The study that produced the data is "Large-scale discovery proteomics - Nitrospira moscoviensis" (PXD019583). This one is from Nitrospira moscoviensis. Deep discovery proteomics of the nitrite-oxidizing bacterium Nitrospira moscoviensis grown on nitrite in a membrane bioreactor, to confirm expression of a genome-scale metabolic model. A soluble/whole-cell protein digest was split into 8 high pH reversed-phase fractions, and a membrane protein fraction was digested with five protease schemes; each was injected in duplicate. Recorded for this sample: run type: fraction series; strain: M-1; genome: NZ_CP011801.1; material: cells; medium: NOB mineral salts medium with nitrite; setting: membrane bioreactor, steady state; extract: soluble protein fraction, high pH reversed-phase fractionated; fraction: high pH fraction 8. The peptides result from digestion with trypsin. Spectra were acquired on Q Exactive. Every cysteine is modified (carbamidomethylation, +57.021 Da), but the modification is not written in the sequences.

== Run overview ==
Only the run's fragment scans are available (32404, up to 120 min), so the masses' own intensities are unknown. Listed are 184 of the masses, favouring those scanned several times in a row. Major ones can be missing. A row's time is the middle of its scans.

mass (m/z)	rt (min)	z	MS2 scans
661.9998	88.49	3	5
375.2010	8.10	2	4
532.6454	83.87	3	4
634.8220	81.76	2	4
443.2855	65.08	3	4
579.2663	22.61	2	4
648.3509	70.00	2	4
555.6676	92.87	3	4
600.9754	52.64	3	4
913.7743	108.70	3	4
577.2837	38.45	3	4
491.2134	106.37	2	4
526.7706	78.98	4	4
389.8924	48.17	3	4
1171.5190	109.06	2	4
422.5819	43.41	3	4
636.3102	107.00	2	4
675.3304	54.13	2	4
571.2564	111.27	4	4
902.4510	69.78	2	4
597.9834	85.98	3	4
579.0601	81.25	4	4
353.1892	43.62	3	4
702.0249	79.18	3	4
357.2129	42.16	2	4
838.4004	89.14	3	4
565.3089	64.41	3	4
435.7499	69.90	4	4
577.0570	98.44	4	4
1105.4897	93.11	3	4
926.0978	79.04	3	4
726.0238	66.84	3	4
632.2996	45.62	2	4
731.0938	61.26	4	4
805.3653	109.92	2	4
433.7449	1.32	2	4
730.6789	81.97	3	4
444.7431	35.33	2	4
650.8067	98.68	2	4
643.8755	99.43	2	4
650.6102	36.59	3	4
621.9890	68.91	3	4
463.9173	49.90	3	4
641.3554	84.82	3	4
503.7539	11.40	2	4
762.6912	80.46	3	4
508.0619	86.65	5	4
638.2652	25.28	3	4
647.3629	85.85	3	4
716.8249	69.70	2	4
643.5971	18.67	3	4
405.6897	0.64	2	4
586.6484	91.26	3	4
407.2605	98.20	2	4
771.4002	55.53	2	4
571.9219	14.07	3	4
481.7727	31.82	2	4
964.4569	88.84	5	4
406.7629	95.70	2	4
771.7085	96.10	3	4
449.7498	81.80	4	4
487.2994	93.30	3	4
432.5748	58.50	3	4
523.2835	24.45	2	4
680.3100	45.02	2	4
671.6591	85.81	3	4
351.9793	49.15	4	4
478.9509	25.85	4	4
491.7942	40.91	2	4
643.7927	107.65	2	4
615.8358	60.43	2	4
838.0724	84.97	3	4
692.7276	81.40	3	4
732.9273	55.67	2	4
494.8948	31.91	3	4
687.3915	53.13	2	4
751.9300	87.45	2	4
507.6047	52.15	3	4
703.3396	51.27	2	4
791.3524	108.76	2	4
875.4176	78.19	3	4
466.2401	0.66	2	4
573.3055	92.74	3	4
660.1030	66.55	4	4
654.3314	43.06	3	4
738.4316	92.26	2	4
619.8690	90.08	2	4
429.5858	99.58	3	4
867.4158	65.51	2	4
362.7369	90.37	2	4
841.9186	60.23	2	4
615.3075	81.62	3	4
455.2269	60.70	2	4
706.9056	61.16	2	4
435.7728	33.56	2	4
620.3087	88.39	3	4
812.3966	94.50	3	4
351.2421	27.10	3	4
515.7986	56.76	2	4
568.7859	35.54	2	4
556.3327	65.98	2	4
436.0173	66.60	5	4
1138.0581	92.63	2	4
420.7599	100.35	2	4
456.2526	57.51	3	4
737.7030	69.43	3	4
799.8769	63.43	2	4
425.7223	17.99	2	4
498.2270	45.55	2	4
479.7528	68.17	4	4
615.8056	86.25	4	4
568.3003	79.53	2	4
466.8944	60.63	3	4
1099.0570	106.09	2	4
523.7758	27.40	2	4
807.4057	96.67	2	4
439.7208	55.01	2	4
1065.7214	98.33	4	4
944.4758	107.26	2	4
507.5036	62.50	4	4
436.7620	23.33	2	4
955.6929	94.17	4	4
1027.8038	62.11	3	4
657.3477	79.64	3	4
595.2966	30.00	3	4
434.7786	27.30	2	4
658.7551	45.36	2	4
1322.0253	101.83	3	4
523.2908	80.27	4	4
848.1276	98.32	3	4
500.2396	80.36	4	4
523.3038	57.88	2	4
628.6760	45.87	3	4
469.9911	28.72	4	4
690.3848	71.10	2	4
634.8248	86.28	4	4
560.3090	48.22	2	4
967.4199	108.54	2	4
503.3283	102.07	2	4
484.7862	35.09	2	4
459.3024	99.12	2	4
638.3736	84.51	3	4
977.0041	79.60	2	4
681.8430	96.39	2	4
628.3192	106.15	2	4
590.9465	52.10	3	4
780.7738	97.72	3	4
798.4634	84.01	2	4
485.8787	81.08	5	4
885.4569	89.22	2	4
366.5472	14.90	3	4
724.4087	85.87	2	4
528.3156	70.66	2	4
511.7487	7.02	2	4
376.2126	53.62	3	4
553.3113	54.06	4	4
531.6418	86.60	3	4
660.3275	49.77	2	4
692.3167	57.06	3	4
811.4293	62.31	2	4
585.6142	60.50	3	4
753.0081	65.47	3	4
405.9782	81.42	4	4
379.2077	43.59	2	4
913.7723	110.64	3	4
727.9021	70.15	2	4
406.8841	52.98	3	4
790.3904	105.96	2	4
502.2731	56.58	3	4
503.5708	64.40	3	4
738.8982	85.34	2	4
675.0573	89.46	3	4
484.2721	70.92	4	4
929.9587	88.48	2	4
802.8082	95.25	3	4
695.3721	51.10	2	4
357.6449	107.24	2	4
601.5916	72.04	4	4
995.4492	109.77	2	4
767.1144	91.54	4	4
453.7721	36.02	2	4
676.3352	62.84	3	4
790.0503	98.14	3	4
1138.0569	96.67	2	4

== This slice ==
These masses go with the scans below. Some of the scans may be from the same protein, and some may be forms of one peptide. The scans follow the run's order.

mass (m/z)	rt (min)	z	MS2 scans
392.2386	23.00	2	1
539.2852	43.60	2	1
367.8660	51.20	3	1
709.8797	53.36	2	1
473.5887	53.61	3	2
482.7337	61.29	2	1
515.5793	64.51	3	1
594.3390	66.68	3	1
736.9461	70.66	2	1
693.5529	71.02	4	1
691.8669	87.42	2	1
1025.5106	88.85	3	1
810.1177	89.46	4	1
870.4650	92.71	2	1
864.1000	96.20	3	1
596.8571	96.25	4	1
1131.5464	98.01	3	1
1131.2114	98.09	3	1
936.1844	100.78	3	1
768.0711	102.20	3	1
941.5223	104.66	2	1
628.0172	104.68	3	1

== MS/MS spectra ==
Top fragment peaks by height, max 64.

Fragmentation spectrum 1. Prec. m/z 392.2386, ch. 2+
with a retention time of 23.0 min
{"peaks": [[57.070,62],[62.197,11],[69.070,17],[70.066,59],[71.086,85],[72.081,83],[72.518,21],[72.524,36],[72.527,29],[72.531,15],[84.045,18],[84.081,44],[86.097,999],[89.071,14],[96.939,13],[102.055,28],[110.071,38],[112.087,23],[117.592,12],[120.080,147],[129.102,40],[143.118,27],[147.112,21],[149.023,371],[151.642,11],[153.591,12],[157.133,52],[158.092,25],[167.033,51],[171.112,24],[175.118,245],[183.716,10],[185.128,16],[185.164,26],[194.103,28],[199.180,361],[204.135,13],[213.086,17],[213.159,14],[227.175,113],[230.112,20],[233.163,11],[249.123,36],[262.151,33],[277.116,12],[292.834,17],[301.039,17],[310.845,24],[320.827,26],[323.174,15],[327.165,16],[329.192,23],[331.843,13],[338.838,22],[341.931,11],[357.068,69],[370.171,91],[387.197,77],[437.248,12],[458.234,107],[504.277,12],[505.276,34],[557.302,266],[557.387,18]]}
Assignments: 86.097 imm(L/I), 199.180 a2+, 557.302 y5+, 175.118 y1+, 227.175 b2+, 458.234 y4+, 370.171 y3-NH3+, 72.081 imm(V), 387.197 y3+, 70.066 imm(P), 143.118 internal VA-CO, 185.164 internal IV-CO, 158.092 y1-NH3+, 171.112 internal VA, 112.087 imm(R-NH3), 213.086 internal PD, 213.159 internal IV
Call: LIVAPDR (prob. 0.80); else anything else (prob. 0.20)
From: 4-alpha-glucanotransferase (malQ, A0A0K2G9G5), if the peptide is right

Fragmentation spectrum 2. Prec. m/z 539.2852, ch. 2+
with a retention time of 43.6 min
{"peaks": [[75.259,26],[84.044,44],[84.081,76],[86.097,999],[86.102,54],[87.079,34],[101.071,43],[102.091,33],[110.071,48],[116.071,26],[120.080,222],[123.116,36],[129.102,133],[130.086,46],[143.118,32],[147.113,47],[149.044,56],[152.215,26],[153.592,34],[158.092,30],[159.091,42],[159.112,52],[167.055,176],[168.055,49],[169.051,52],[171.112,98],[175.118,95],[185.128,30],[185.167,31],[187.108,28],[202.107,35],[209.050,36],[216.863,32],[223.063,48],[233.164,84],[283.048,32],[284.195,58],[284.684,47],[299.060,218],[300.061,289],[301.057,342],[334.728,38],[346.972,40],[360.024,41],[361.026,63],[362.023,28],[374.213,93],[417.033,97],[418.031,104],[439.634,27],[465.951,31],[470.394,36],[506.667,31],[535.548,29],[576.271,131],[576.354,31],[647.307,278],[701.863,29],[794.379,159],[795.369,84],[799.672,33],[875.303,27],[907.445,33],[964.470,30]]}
Assignments: 86.097 imm(L/I), 647.307 y6+, 120.080 imm(F), 794.379 y7+, 576.271 y5+, 171.112 b2+, 175.118 y1+, 374.213 y3+, 284.195 b3+, 84.044 imm(Q-NH3), 101.071 imm(Q), 143.118 a2+, 158.092 y1-NH3+
Call: LGLFASDQAR (prob. 0.99)
From: 4-alpha-glucanotransferase (malQ, A0A0K2G9G5)

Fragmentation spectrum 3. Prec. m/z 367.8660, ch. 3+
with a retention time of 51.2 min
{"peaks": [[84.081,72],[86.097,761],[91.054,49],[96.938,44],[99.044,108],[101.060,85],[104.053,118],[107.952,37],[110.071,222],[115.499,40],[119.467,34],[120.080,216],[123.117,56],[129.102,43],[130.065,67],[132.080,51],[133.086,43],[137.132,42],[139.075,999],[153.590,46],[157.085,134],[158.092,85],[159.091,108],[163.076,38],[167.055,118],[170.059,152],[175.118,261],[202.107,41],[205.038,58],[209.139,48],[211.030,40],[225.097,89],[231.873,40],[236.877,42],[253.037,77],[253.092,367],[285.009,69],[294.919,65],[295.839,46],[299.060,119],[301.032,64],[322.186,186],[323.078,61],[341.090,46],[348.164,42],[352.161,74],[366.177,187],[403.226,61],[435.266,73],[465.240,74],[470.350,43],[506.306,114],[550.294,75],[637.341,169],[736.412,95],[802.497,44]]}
Assignments: 86.097 imm(L/I), 175.118 y1+, 110.071 imm(H), 120.080 imm(F), 366.177 b3+, 322.186 y2+, 637.341 y5+, 104.053 imm(M), 506.306 y4+, 736.412 y6+, 158.092 y1-NH3+, 465.240 b4+, 352.161 internal DHV, 435.266 y3+, 348.164 b3-H2O+
Call: IDHVMALFR (prob. 0.99)
From: 4-alpha-glucanotransferase (malQ, A0A0K2G9G5)

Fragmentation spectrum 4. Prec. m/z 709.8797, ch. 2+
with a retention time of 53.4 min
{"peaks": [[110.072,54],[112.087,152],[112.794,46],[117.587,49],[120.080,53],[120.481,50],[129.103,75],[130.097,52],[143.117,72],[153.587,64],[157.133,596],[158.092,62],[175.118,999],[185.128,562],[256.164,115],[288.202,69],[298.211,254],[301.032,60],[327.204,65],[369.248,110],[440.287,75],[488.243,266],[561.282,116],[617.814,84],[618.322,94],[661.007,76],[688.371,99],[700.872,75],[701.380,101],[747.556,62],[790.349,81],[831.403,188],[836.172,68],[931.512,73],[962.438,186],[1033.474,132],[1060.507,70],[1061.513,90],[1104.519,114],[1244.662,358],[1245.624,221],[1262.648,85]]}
Assignments: 175.118 y1+, 157.133 a2+, 185.128 b2+, 488.243 y4+, 298.211 b3+, 831.403 y7-NH3+, 962.438 y8-NH3+, 112.087 imm(R-NH3), 1033.474 y9-NH3+, 561.282 y10++, 256.164 internal LAA, 1104.519 y10-NH3+, 369.248 b4+, 617.814 y11++, 440.287 b5+, 700.872 precursor-H2O++, 931.512 b9+, 158.092 y1-NH3+, 120.080 imm(F)
Call: AILAAMGFRPTDR (prob. 0.99)
From: 4-alpha-glucanotransferase (malQ, A0A0K2G9G5)

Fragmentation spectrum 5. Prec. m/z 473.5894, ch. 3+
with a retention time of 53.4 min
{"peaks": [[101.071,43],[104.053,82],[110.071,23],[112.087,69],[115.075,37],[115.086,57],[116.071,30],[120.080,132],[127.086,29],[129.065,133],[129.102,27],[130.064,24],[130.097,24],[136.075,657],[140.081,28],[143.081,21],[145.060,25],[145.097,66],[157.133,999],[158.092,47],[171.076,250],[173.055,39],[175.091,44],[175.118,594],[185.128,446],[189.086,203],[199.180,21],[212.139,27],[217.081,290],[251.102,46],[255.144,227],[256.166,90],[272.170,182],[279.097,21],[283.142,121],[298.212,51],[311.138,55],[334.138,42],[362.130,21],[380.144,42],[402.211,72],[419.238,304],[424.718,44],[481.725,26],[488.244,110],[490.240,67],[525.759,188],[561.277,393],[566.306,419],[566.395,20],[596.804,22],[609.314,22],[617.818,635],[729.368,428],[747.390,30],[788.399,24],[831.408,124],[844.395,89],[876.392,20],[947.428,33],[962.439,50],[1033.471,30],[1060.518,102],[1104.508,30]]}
The same neutral mass as scan 4, at another charge and at about the same time. The peaks in common include scan 4's b2+, b3+, y1+, y4+, y10++ and y11++.
Assignments: 157.133 a2+, 617.818 y11++, 175.118 y1+, 185.128 b2+, 561.277 y10++, 525.759 y9++, 120.080 imm(F), 831.408 y7-NH3+, 488.244 y4+, 256.166 internal LAA, 104.053 imm(M), 112.087 imm(R-NH3), 490.240 y8++, 115.086 internal AA-CO, 298.212 b3+, 962.439 y8-NH3+, 158.092 y1-NH3+, 424.718 y7++, 481.725 y8-NH3++, 143.081 internal AA
Call: AILAAMGFRPTDR (prob. 0.99)
From: 4-alpha-glucanotransferase (malQ, A0A0K2G9G5)
Probably co-isolated: TDYFFPR/2 at m/z 473.23, with 217.081 b2+, 272.170 y2+, 380.144 b3+, 419.238 y3+, 566.306 y4+, 729.368 y5+, 844.395 y6+

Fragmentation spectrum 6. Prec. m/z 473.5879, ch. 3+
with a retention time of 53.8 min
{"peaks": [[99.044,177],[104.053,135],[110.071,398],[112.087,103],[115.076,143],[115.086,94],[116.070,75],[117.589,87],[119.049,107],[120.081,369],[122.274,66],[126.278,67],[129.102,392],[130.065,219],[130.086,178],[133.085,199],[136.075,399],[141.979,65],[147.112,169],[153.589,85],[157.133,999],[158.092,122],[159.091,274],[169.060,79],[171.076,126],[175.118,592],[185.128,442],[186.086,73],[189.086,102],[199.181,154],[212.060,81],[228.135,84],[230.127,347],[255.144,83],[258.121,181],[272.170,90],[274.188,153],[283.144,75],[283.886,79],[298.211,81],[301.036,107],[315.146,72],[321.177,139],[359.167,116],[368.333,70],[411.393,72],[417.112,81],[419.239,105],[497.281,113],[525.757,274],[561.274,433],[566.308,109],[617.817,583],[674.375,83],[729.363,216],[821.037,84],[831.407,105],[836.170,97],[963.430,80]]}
Same neutral mass as scan 4, at another charge and at about the same time. Shared peaks include that scan's b2+, b3+, y1+, y10++ and y11++.
Assignments: 157.133 a2+, 175.118 y1+, 617.817 y11++, 185.128 b2+, 561.274 y10++, 120.081 imm(F), 525.757 y9++, 104.053 imm(M), 158.092 y1-NH3+, 831.407 y7-NH3+, 112.087 imm(R-NH3), 298.211 b3+
Call: AILAAMGFRPTDR (prob. 0.90)
From: 4-alpha-glucanotransferase (malQ, A0A0K2G9G5)

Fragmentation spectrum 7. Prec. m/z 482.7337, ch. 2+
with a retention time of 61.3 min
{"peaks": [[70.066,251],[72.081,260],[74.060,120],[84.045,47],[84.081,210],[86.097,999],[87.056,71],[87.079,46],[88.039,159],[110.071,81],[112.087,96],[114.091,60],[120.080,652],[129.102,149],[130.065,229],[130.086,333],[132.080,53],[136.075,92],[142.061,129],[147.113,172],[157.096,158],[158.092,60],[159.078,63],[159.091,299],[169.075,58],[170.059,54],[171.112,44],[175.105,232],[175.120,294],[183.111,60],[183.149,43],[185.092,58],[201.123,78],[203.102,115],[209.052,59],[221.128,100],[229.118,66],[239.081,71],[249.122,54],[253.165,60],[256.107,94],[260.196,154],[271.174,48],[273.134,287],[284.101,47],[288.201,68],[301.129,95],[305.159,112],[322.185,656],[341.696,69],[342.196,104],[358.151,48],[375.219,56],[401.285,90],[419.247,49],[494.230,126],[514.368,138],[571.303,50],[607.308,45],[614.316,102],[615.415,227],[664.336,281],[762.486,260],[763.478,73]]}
Assignments: 86.097 imm(L/I), 322.185 y2+, 120.080 imm(F), 159.091 imm(W), 175.120 y1+, 273.134 a2+, 664.336 y6+, 88.039 imm(D), 494.230 y4+, 305.159 y2-NH3+, 112.087 imm(R-NH3), 301.129 b2+, 87.056 a1+, 158.092 y1-NH3+, 358.151 b3+, 284.101 b2-NH3+, 607.308 y5+, 171.112 internal GI
Call: NWGIGDFR (prob. 0.99)
From: 4-alpha-glucanotransferase (malQ, A0A0K2G9G5)
Probably co-isolated: TTFTLILR/2 at m/z 482.79, with 203.102 b2+, 288.201 y2+, 401.285 y3+, 514.368 y4+, 615.415 y5+, 762.486 y6+

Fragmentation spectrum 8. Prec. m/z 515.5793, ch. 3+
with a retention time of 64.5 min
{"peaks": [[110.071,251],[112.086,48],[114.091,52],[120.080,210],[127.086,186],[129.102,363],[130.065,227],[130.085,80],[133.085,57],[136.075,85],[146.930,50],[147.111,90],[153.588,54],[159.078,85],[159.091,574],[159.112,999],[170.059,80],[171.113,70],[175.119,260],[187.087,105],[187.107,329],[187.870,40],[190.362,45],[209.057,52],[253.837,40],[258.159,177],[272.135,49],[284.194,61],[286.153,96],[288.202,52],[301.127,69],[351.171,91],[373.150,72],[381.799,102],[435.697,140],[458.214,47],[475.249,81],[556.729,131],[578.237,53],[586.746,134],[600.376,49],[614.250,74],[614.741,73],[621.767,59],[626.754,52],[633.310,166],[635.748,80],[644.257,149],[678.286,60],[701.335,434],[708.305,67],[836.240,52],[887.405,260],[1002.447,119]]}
Assignments: 159.112 a2+, 159.091 imm(W), 701.335 y5+, 187.107 b2+, 887.405 y6+, 175.119 y1+, 110.071 imm(H), 258.159 internal VW-CO, 435.697 y6-NH3++, 1002.447 y7+, 286.153 internal VW, 351.171 y5++, 136.075 imm(Y), 373.150 internal WAD, 301.127 internal HY, 621.767 y9-NH3++, 112.086 imm(R-NH3), 458.214 y3-NH3+
Call: SVVWADWPEHYR (prob. 0.99)
From: 4-alpha-glucanotransferase (malQ, A0A0K2G9G5)

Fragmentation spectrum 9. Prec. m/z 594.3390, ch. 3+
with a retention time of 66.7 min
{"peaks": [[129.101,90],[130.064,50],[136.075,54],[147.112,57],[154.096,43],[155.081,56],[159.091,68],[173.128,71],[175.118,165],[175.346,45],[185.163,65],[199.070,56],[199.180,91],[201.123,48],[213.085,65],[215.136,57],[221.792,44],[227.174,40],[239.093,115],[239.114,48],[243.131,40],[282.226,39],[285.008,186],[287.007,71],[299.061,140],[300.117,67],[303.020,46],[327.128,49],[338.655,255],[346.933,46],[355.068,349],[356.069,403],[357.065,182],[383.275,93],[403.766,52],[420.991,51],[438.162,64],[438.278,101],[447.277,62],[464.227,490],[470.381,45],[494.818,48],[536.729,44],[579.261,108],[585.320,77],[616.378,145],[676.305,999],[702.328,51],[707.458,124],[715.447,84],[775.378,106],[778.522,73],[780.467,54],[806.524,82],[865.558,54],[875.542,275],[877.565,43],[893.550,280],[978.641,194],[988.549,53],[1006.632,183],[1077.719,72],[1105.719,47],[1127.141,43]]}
Assignments: 676.305 y6+, 464.227 y4+, 893.550 b9+, 875.542 b9-H2O+, 338.655 y6++, 978.641 a10+, 1006.632 b10+, 175.118 y1+, 707.458 b7+, 579.261 y5+, 775.378 y7+, 438.278 b9-H2O++, 383.275 b3+, 199.180 a2+, 806.524 b8+, 778.522 a8+, 173.128 internal SL-CO, 300.117 internal PDS, 213.085 internal PD, 447.277 b9++, 155.081 internal PG, 865.558 a9+, 403.766 b8++, 494.818 b10-H2O++, 201.123 internal SL, 1105.719 b11+, 227.174 b2+
Call: LIRPGLGVSLVPDSMAR (prob. 0.99)
From: Peptidase S1C, HtrA family (NITMOv2_0799, A0A0K2G8P6)

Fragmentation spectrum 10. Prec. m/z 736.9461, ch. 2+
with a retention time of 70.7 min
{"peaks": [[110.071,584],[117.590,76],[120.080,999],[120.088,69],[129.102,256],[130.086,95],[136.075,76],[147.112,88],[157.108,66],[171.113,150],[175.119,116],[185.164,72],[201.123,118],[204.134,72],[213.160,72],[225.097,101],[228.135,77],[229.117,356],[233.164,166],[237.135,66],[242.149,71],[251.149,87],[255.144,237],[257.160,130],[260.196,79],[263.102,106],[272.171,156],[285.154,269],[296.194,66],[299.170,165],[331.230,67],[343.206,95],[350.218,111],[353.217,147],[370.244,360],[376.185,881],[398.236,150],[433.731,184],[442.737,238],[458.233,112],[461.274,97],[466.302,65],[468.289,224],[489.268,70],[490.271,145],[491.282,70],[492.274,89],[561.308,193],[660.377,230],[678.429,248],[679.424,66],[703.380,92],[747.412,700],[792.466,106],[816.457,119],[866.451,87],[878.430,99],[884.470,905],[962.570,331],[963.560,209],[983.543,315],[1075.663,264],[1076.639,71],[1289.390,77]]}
Assignments: 110.071 imm(H), 370.244 a5+, 962.570 y9+, 285.154 internal GLN, 1075.663 y10+, 129.102 y1-H2O+, 678.429 y6+, 468.289 y4+, 299.170 b4+, 171.113 b2+, 398.236 b5+, 792.466 y7+, 130.086 y1-NH3+, 147.112 y1+, 260.196 y2+, 228.135 internal AGV, 242.149 b3+, 331.230 y3+
Call: LGAGVLGLNPLHALK (prob. 0.99)
From: 4-alpha-glucanotransferase (malQ, A0A0K2G9G5)
Probably co-isolated: LDFLVHSVAFAPR/2 at m/z 736.40, with 175.119 y1+, 229.117 b2+, 272.171 y2+, 343.206 y3+, 376.185 b3+, 489.268 b4+, 490.271 y4+, 561.308 y5+, 660.377 y6+, 747.412 y7+, 884.470 y8+, 983.543 y9+

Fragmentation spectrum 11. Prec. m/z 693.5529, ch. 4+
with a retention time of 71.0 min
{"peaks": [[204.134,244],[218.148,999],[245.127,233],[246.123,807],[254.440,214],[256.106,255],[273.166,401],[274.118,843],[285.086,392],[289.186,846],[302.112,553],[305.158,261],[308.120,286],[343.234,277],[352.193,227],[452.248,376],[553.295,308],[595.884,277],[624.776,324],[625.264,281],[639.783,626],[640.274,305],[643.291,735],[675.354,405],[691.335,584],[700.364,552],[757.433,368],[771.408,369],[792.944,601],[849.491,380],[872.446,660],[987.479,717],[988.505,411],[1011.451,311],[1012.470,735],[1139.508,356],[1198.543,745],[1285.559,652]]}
Assignments: no assignments
Call: unknown

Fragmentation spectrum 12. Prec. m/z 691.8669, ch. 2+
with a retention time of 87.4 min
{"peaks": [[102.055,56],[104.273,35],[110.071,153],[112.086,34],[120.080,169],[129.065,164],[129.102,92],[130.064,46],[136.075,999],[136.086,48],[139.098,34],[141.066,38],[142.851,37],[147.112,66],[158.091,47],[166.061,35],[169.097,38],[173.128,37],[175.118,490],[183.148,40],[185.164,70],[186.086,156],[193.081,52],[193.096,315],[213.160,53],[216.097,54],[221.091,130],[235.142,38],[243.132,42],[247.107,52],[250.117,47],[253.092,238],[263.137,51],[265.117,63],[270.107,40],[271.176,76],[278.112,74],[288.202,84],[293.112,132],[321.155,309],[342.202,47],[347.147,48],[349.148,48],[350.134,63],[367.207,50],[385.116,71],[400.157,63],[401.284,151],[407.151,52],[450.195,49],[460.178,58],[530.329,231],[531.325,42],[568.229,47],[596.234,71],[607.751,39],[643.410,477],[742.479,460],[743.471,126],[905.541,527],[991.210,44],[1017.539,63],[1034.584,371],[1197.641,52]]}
Assignments: 136.075 imm(Y), 905.541 y7+, 175.118 y1+, 643.410 y5+, 742.479 y6+, 1034.584 y8+, 193.096 internal GY-CO, 321.155 a4+, 530.329 y4+, 129.065 b2+, 186.086 b3+, 401.284 y3+, 293.112 internal YE, 221.091 internal GY, 288.202 y2+, 271.176 y2-NH3+, 278.112 internal GGY, 185.164 internal VI-CO, 265.117 internal YE-CO, 350.134 internal GYE, 460.178 b5-H2O+, 102.055 imm(E), 213.160 internal VI, 1197.641 y9+, 407.151 internal GGYE, 263.137 internal YV, 349.148 b4+, 342.202 internal VIE, 158.091 a3+, 243.132 internal IE, 235.142 internal YV-CO, 112.086 imm(R-NH3)
Call: AGGYEYVIEILR (prob. 0.99)
From: 4-alpha-glucanotransferase (malQ, A0A0K2G9G5)

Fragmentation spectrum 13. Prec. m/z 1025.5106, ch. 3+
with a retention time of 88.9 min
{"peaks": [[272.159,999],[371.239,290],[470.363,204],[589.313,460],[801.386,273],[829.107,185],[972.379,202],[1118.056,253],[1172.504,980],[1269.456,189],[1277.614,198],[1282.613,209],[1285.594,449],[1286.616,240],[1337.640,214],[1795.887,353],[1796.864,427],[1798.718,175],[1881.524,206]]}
Assignments: 272.159 b3+, 1172.504 y10+, 589.313 y5+, 1285.594 y11+, 1795.887 y16+, 371.239 y3+, 801.386 y7+
Call: SLALQGADILCHPSNLVLPNCPDSMPVR (prob. 0.90)
From: Putative N-carbamoyl-D-amino acid hydrolase (NITMOv2_3595, A0A0K2GHA1)

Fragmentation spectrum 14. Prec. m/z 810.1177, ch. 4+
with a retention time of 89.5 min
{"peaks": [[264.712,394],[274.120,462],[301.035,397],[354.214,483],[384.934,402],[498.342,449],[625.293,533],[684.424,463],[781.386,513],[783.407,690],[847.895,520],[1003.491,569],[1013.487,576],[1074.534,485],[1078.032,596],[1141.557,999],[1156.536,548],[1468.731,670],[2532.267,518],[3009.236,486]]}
Assignments: no assignments
Call: no confident match

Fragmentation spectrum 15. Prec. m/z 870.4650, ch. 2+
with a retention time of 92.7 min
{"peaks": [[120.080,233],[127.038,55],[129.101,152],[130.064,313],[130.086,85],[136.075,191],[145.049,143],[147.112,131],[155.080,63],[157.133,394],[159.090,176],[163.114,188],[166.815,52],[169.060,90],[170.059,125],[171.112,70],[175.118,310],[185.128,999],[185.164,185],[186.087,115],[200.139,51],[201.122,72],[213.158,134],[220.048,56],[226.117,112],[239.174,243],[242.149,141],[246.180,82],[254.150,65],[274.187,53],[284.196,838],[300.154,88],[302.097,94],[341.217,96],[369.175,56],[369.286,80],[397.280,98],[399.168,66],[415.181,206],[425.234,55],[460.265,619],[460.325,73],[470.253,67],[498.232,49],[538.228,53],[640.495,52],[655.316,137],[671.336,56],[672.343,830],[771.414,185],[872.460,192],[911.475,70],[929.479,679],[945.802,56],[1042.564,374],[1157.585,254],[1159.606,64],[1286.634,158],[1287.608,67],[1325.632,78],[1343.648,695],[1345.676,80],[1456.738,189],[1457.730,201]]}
Assignments: 185.128 b2+, 284.196 b3+, 672.343 y5+, 1343.648 y12+, 929.479 y8+, 460.265 y3+, 157.133 a2+, 1042.564 y9+, 175.118 y1+, 1157.585 y10+, 415.181 internal IGED, 1457.730 y13+ M+1, 872.460 y7+, 1456.738 y13+, 185.164 internal LV-CO, 771.414 y6+, 159.090 imm(W), 1286.634 y11+, 655.316 y5-NH3+, 213.158 internal LV, 397.280 b4+, 302.097 internal GED, 300.154 internal IGE, 369.286 a4+, 1325.632 y12-H2O+, 201.122 internal TV, 171.112 internal IG, 911.475 y8-H2O+, 274.187 y2+, 498.232 internal VPDW
Call: ALVIGEDLGTVPDWVR (prob. 0.99)
From: 4-alpha-glucanotransferase (malQ, A0A0K2G9G5)

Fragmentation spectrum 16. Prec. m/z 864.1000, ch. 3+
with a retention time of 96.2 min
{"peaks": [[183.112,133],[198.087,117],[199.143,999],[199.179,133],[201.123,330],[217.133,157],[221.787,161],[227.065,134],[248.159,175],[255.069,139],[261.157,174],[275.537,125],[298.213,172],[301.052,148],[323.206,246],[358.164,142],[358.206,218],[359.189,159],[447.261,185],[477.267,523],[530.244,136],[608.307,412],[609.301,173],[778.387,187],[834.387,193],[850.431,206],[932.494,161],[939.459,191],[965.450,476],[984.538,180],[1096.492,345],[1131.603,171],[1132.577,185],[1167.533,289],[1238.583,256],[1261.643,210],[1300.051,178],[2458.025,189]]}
Assignments: 199.143 b2+, 477.267 y4+, 965.450 y8+, 608.307 y5+, 358.206 y3-H2O+, 850.431 y7+, 248.159 y2+, 298.213 b3+, 359.189 y3-NH3+
Call: VVVTTFQSVSGTGAAAM(ox)DELMTQTK isolated at M+2 (prob. 0.90)
From: Aspartate-semialdehyde dehydrogenase (asd, A0A0K2G9M1)

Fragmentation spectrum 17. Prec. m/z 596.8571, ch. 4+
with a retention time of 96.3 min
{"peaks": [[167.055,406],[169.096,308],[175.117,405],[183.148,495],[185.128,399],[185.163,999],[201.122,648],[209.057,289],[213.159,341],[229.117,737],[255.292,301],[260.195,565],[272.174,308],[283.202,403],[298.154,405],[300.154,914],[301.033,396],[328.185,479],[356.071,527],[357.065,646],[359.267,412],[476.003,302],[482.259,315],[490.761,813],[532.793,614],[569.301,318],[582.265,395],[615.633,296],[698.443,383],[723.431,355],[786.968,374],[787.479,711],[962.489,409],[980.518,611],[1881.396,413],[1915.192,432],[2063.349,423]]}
Assignments: 300.154 b3+, 260.195 y2+, 359.267 y3+, 185.128 b2+, 698.443 y6+, 786.968 y14++
Call: LADLVLWKPAFFGVKPEIVLK isolated at M+1 (prob. 0.90)
From: Urease subunit alpha (ureC, A0A0K2G9Q9)

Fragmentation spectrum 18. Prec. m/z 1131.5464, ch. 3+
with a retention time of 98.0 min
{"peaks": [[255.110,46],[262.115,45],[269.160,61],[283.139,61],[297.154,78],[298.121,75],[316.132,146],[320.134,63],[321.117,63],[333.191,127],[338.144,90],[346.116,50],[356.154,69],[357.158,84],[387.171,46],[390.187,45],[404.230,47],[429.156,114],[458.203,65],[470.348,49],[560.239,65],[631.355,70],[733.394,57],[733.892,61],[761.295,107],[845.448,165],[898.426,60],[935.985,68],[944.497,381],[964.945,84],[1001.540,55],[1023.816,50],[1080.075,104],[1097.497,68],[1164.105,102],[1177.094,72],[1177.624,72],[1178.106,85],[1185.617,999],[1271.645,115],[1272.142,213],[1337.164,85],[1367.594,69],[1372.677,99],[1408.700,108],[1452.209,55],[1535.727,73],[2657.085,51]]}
Assignments: 1185.617 y22++, 944.497 y17++, 1272.142 y24++ M+1, 845.448 y15++, 316.132 internal PMS, 1271.645 y24++, 1080.075 y20++, 1372.677 y26++, 1337.164 y25++, 298.121 internal PMS-H2O, 1177.094 y22-NH3++, 935.985 y17-NH3++, 458.203 internal PMSAA, 283.139 internal PNA, 898.426 y8+, 387.171 internal PMSA, 262.115 b3+
Call: GGFPMSAAMGDPNASIPTPQPVLTRPMFGSFGR isolated at M+1 (prob. 0.90)
From: Urease subunit alpha (ureC, A0A0K2G9Q9)

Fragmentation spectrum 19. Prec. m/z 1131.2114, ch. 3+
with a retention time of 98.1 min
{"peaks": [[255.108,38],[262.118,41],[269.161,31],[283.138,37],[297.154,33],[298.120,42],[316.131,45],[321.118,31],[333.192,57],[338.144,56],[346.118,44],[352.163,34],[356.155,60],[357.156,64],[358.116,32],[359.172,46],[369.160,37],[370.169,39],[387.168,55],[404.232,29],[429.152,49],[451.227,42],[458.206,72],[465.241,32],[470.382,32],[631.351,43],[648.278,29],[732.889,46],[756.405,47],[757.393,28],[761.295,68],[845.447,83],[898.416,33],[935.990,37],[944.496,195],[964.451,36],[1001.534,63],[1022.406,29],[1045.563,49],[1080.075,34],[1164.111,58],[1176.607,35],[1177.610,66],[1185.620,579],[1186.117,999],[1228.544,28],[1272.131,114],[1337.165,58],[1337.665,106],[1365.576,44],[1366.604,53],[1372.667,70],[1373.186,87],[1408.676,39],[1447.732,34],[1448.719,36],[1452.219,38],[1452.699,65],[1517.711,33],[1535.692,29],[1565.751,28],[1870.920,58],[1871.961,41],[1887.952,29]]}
Assignments: 1186.117 y22++ M+1, 1185.620 y22++, 944.496 y17++, 1337.665 y25++ M+1, 845.447 y15++, 458.206 internal PMSAA, 1372.667 y26++, 1337.165 y25++, 387.168 internal PMSA, 359.172 b4+, 732.889 y13++, 316.131 internal PMS, 298.120 internal PMS-H2O, 262.118 b3+, 370.169 internal PNAS, 935.990 y17-NH3++, 283.138 internal PNA, 1176.607 y22-H2O++, 1447.732 y13-NH3+, 1080.075 y20++, 898.416 y8+, 648.278 b7+, 1022.406 b11+, 1565.751 y30++
Call: GGFPMSAAMGDPNASIPTPQPVLTRPMFGSFGR (prob. 0.90)
From: Urease subunit alpha (ureC, A0A0K2G9Q9)

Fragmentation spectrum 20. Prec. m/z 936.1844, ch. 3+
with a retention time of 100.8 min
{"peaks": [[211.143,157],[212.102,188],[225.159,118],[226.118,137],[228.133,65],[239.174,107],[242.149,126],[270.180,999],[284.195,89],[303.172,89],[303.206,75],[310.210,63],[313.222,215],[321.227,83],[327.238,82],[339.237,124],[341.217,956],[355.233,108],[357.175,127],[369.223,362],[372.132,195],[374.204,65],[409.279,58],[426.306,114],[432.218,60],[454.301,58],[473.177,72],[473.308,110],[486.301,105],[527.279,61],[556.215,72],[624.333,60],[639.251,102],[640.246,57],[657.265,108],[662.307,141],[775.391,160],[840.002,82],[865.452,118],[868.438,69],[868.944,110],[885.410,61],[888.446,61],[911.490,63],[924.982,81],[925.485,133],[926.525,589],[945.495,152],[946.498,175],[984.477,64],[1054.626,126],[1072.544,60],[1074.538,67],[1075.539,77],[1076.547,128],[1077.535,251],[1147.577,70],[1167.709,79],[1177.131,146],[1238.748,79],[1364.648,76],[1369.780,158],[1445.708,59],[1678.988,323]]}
Assignments: 270.180 b3+, 341.217 b4+, 926.525 y9+, 1678.988 y16+, 313.222 a4+, 372.132 internal PNC, 212.102 internal PN, 1369.780 y13+, 211.143 internal IP, 1177.131 y22++, 357.175 internal LQD, 1054.626 y10+, 242.149 internal LQ, 339.237 internal LKP, 426.306 a5+, 473.308 y5+, 284.195 internal IVA, 840.002 y16++, 1238.748 y12+, 1167.709 y11+, 303.206 y3+, 473.177 internal PNCT, 228.133 internal AVG, 310.210 internal PLV, 624.333 internal PLQDAV, 454.301 b5+
Call: GIVAIPNCTTTPLVMALKPLQDAVGVK (prob. 0.90)
From: Aspartate-semialdehyde dehydrogenase (asd, A0A0K2G9M1)

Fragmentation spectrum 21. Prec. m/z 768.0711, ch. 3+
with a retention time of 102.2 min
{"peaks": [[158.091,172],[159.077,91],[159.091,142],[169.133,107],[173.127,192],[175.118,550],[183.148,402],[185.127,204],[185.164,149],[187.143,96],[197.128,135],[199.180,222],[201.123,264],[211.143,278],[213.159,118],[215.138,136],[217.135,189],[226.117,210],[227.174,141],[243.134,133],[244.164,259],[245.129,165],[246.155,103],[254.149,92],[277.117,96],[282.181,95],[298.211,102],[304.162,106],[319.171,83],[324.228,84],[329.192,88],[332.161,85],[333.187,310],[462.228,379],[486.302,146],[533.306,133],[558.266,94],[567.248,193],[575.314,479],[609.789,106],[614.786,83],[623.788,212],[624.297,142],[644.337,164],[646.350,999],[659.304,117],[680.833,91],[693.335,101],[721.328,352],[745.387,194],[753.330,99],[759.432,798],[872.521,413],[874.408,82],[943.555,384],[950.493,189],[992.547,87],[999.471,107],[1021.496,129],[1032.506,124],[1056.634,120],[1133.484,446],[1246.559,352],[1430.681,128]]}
Assignments: 646.350 y6+, 759.432 y7+, 175.118 y1+, 575.314 y5+, 1133.484 b10+, 872.521 y8+, 943.555 y9+, 462.228 y4+, 1246.559 b11+, 721.328 b6+, 333.187 y3+, 199.180 internal LL-CO, 623.788 b11++, 185.127 internal LA, 567.248 b10++, 158.091 y1-NH3+, 227.174 internal LL, 215.138 internal LE-CO, 243.134 internal LE, 1430.681 b13+, 1056.634 y10+, 246.155 y2+, 298.211 internal LLA, 693.335 a6+, 558.266 b5+, 159.077 b2+, 332.161 internal YPA, 614.786 b11-H2O++
Call: GTYVHYPAEDLLAILALESAR (prob. 0.99)
From: 4-alpha-glucanotransferase (malQ, A0A0K2G9G5)

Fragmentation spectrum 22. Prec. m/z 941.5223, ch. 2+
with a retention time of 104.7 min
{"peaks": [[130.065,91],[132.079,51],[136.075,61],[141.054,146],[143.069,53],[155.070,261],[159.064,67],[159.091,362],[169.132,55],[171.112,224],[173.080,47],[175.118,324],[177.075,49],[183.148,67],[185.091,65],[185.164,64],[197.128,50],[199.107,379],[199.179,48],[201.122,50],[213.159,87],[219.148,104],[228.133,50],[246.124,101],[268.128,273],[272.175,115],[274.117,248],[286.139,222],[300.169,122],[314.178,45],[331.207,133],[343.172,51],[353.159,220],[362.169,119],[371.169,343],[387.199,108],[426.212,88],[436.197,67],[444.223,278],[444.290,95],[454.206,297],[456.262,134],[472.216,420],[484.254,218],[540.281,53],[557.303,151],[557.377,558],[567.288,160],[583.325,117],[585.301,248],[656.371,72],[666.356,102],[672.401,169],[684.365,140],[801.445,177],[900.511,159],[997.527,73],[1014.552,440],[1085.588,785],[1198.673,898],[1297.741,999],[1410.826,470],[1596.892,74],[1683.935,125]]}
Assignments: 1297.741 y12+, 1198.673 y11+, 1085.588 y10+, 557.377 y5+, 1410.826 y13+, 1014.552 y9+, 472.216 b4+, 199.107 b2+, 159.091 imm(W), 371.169 internal PSW, 175.118 y1+, 454.206 b4-H2O+, 444.223 a4+, 268.128 b3-H2O+, 585.301 b5+, 274.117 internal SW, 171.112 a2+, 286.139 b3+, 353.159 internal PSW-H2O, 484.254 internal PSWI, 801.445 y7+, 672.401 y6+, 567.288 b5-H2O+, 900.511 y8+, 557.303 a5+, 684.365 b6+, 331.207 y3+, 1683.935 y15+, 300.169 internal WI, 583.325 internal PSWIV, 272.175 internal WI-CO, 387.199 internal SWI, 666.356 b6-H2O+, 246.124 internal SW-CO, 444.290 y4+, 213.159 internal IV, 1596.892 y14+, 997.527 y9-NH3+, 656.371 a6+, 185.091 internal PS, 185.164 internal IV-CO, 314.178 y3-NH3+
Call: TPSWIVLANVEDLLGVR (prob. 0.99)
From: 4-alpha-glucanotransferase (malQ, A0A0K2G9G5)

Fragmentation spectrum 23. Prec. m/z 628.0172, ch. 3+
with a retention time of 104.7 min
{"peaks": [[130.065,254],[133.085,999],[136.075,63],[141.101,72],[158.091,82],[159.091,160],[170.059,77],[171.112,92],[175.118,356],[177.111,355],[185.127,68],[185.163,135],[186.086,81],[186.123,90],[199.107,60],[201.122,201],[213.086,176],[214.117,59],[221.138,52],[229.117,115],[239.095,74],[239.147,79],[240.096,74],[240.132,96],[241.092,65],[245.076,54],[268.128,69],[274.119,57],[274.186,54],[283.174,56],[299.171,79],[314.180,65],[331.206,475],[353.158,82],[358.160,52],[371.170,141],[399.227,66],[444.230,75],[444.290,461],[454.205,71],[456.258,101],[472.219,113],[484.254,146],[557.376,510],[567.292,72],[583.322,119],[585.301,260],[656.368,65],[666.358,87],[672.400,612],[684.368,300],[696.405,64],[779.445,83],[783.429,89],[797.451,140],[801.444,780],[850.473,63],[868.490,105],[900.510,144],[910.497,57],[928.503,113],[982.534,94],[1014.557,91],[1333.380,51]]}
Same neutral mass as scan 22, at another charge and at about the same time. Recurring here: scan 22's y1+, y3+, y4+, y5+, y6+, y7+, y8+ and y9+.
Assignments: 801.444 y7+, 672.400 y6+, 557.376 y5+, 331.206 y3+, 444.290 y4+, 175.118 y1+, 684.368 b6+, 585.301 b5+, 201.122 internal VE-CO, 159.091 imm(W), 484.254 internal PSWI, 900.510 y8+, 371.170 internal PSW, 797.451 b7+, 583.322 internal PSWIV, 229.117 internal VE, 472.219 b4+, 868.490 b8+, 982.534 b9+, 171.112 a2+, 1014.557 y9+, 186.123 internal NV-CO, 783.429 y7-H2O+, 666.358 b6-H2O+, 779.445 b7-H2O+, 158.091 y1-NH3+, 353.158 internal PSW-H2O, 186.086 internal AN, 299.171 internal LAN, 567.292 b5-H2O+, 454.205 b4-H2O+, 268.128 b3-H2O+, 185.127 internal LA, 314.180 y3-NH3+, 696.405 internal PSWIVL, 850.473 b8-H2O+, 199.107 b2+, 214.117 internal NV, 274.119 internal SW, 274.186 y2+, 245.076 internal ED, 358.160 internal EDL
Call: TPSWIVLANVEDLLGVR (prob. 0.99)
From: 4-alpha-glucanotransferase (malQ, A0A0K2G9G5)

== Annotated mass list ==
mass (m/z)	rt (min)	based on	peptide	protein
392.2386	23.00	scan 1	LIVAPDR (uncertain)	malQ, if the peptide is right
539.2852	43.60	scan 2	LGLFASDQAR	malQ
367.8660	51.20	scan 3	IDHVMALFR	malQ
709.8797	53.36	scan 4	AILAAMGFRPTDR	malQ
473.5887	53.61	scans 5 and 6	AILAAMGFRPTDR	malQ
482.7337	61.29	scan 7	NWGIGDFR	malQ
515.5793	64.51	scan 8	SVVWADWPEHYR	malQ
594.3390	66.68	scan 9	LIRPGLGVSLVPDSMAR	Peptidase S1C, HtrA family (A0A0K2G8P6)
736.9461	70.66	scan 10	LGAGVLGLNPLHALK	malQ
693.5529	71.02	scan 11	unknown	-
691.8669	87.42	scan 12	AGGYEYVIEILR	malQ
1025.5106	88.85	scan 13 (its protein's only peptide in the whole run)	SLALQGADILCHPSNLVLPNCPDSMPVR	Putative N-carbamoyl-D-amino acid hydrolase (A0A0K2GHA1) (rests on one peptide)
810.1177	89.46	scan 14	unknown	-
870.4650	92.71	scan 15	ALVIGEDLGTVPDWVR	malQ
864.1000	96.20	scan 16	VVVTTFQSVSGTGAAAM(ox)DELMTQTK isolated at M+2	asd
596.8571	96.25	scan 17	LADLVLWKPAFFGVKPEIVLK isolated at M+1	ureC
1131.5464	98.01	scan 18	GGFPMSAAMGDPNASIPTPQPVLTRPMFGSFGR isolated at M+1	ureC
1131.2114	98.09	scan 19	GGFPMSAAMGDPNASIPTPQPVLTRPMFGSFGR	ureC
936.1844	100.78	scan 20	GIVAIPNCTTTPLVMALKPLQDAVGVK	asd
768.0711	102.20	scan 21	GTYVHYPAEDLLAILALESAR	malQ
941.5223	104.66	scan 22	TPSWIVLANVEDLLGVR	malQ
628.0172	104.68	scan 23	TPSWIVLANVEDLLGVR	malQ

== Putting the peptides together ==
- Scans 2, 3, 4, 5, 6, 7, 8, 10, 12, 15, 21, 22 and 23: 10 peptides of 4-alpha-glucanotransferase (malQ, A0A0K2G9G5). These scans cover residues 40-52, 205-212, 224-238, 370-381, 483-494, 505-513, 526-546, 549-564, 625-634 and 687-703 of its 749 residues. Scan 1 may belong here too.
- Scans 16 and 20: 2 peptides of Aspartate-semialdehyde dehydrogenase (asd, A0A0K2G9M1). These scans cover residues 128-154 and 156-180 of its 341 residues.
- Scans 17, 18 and 19: 2 peptides of Urease subunit alpha (ureC, A0A0K2G9Q9). These scans cover residues 437-490 of its 575 residues.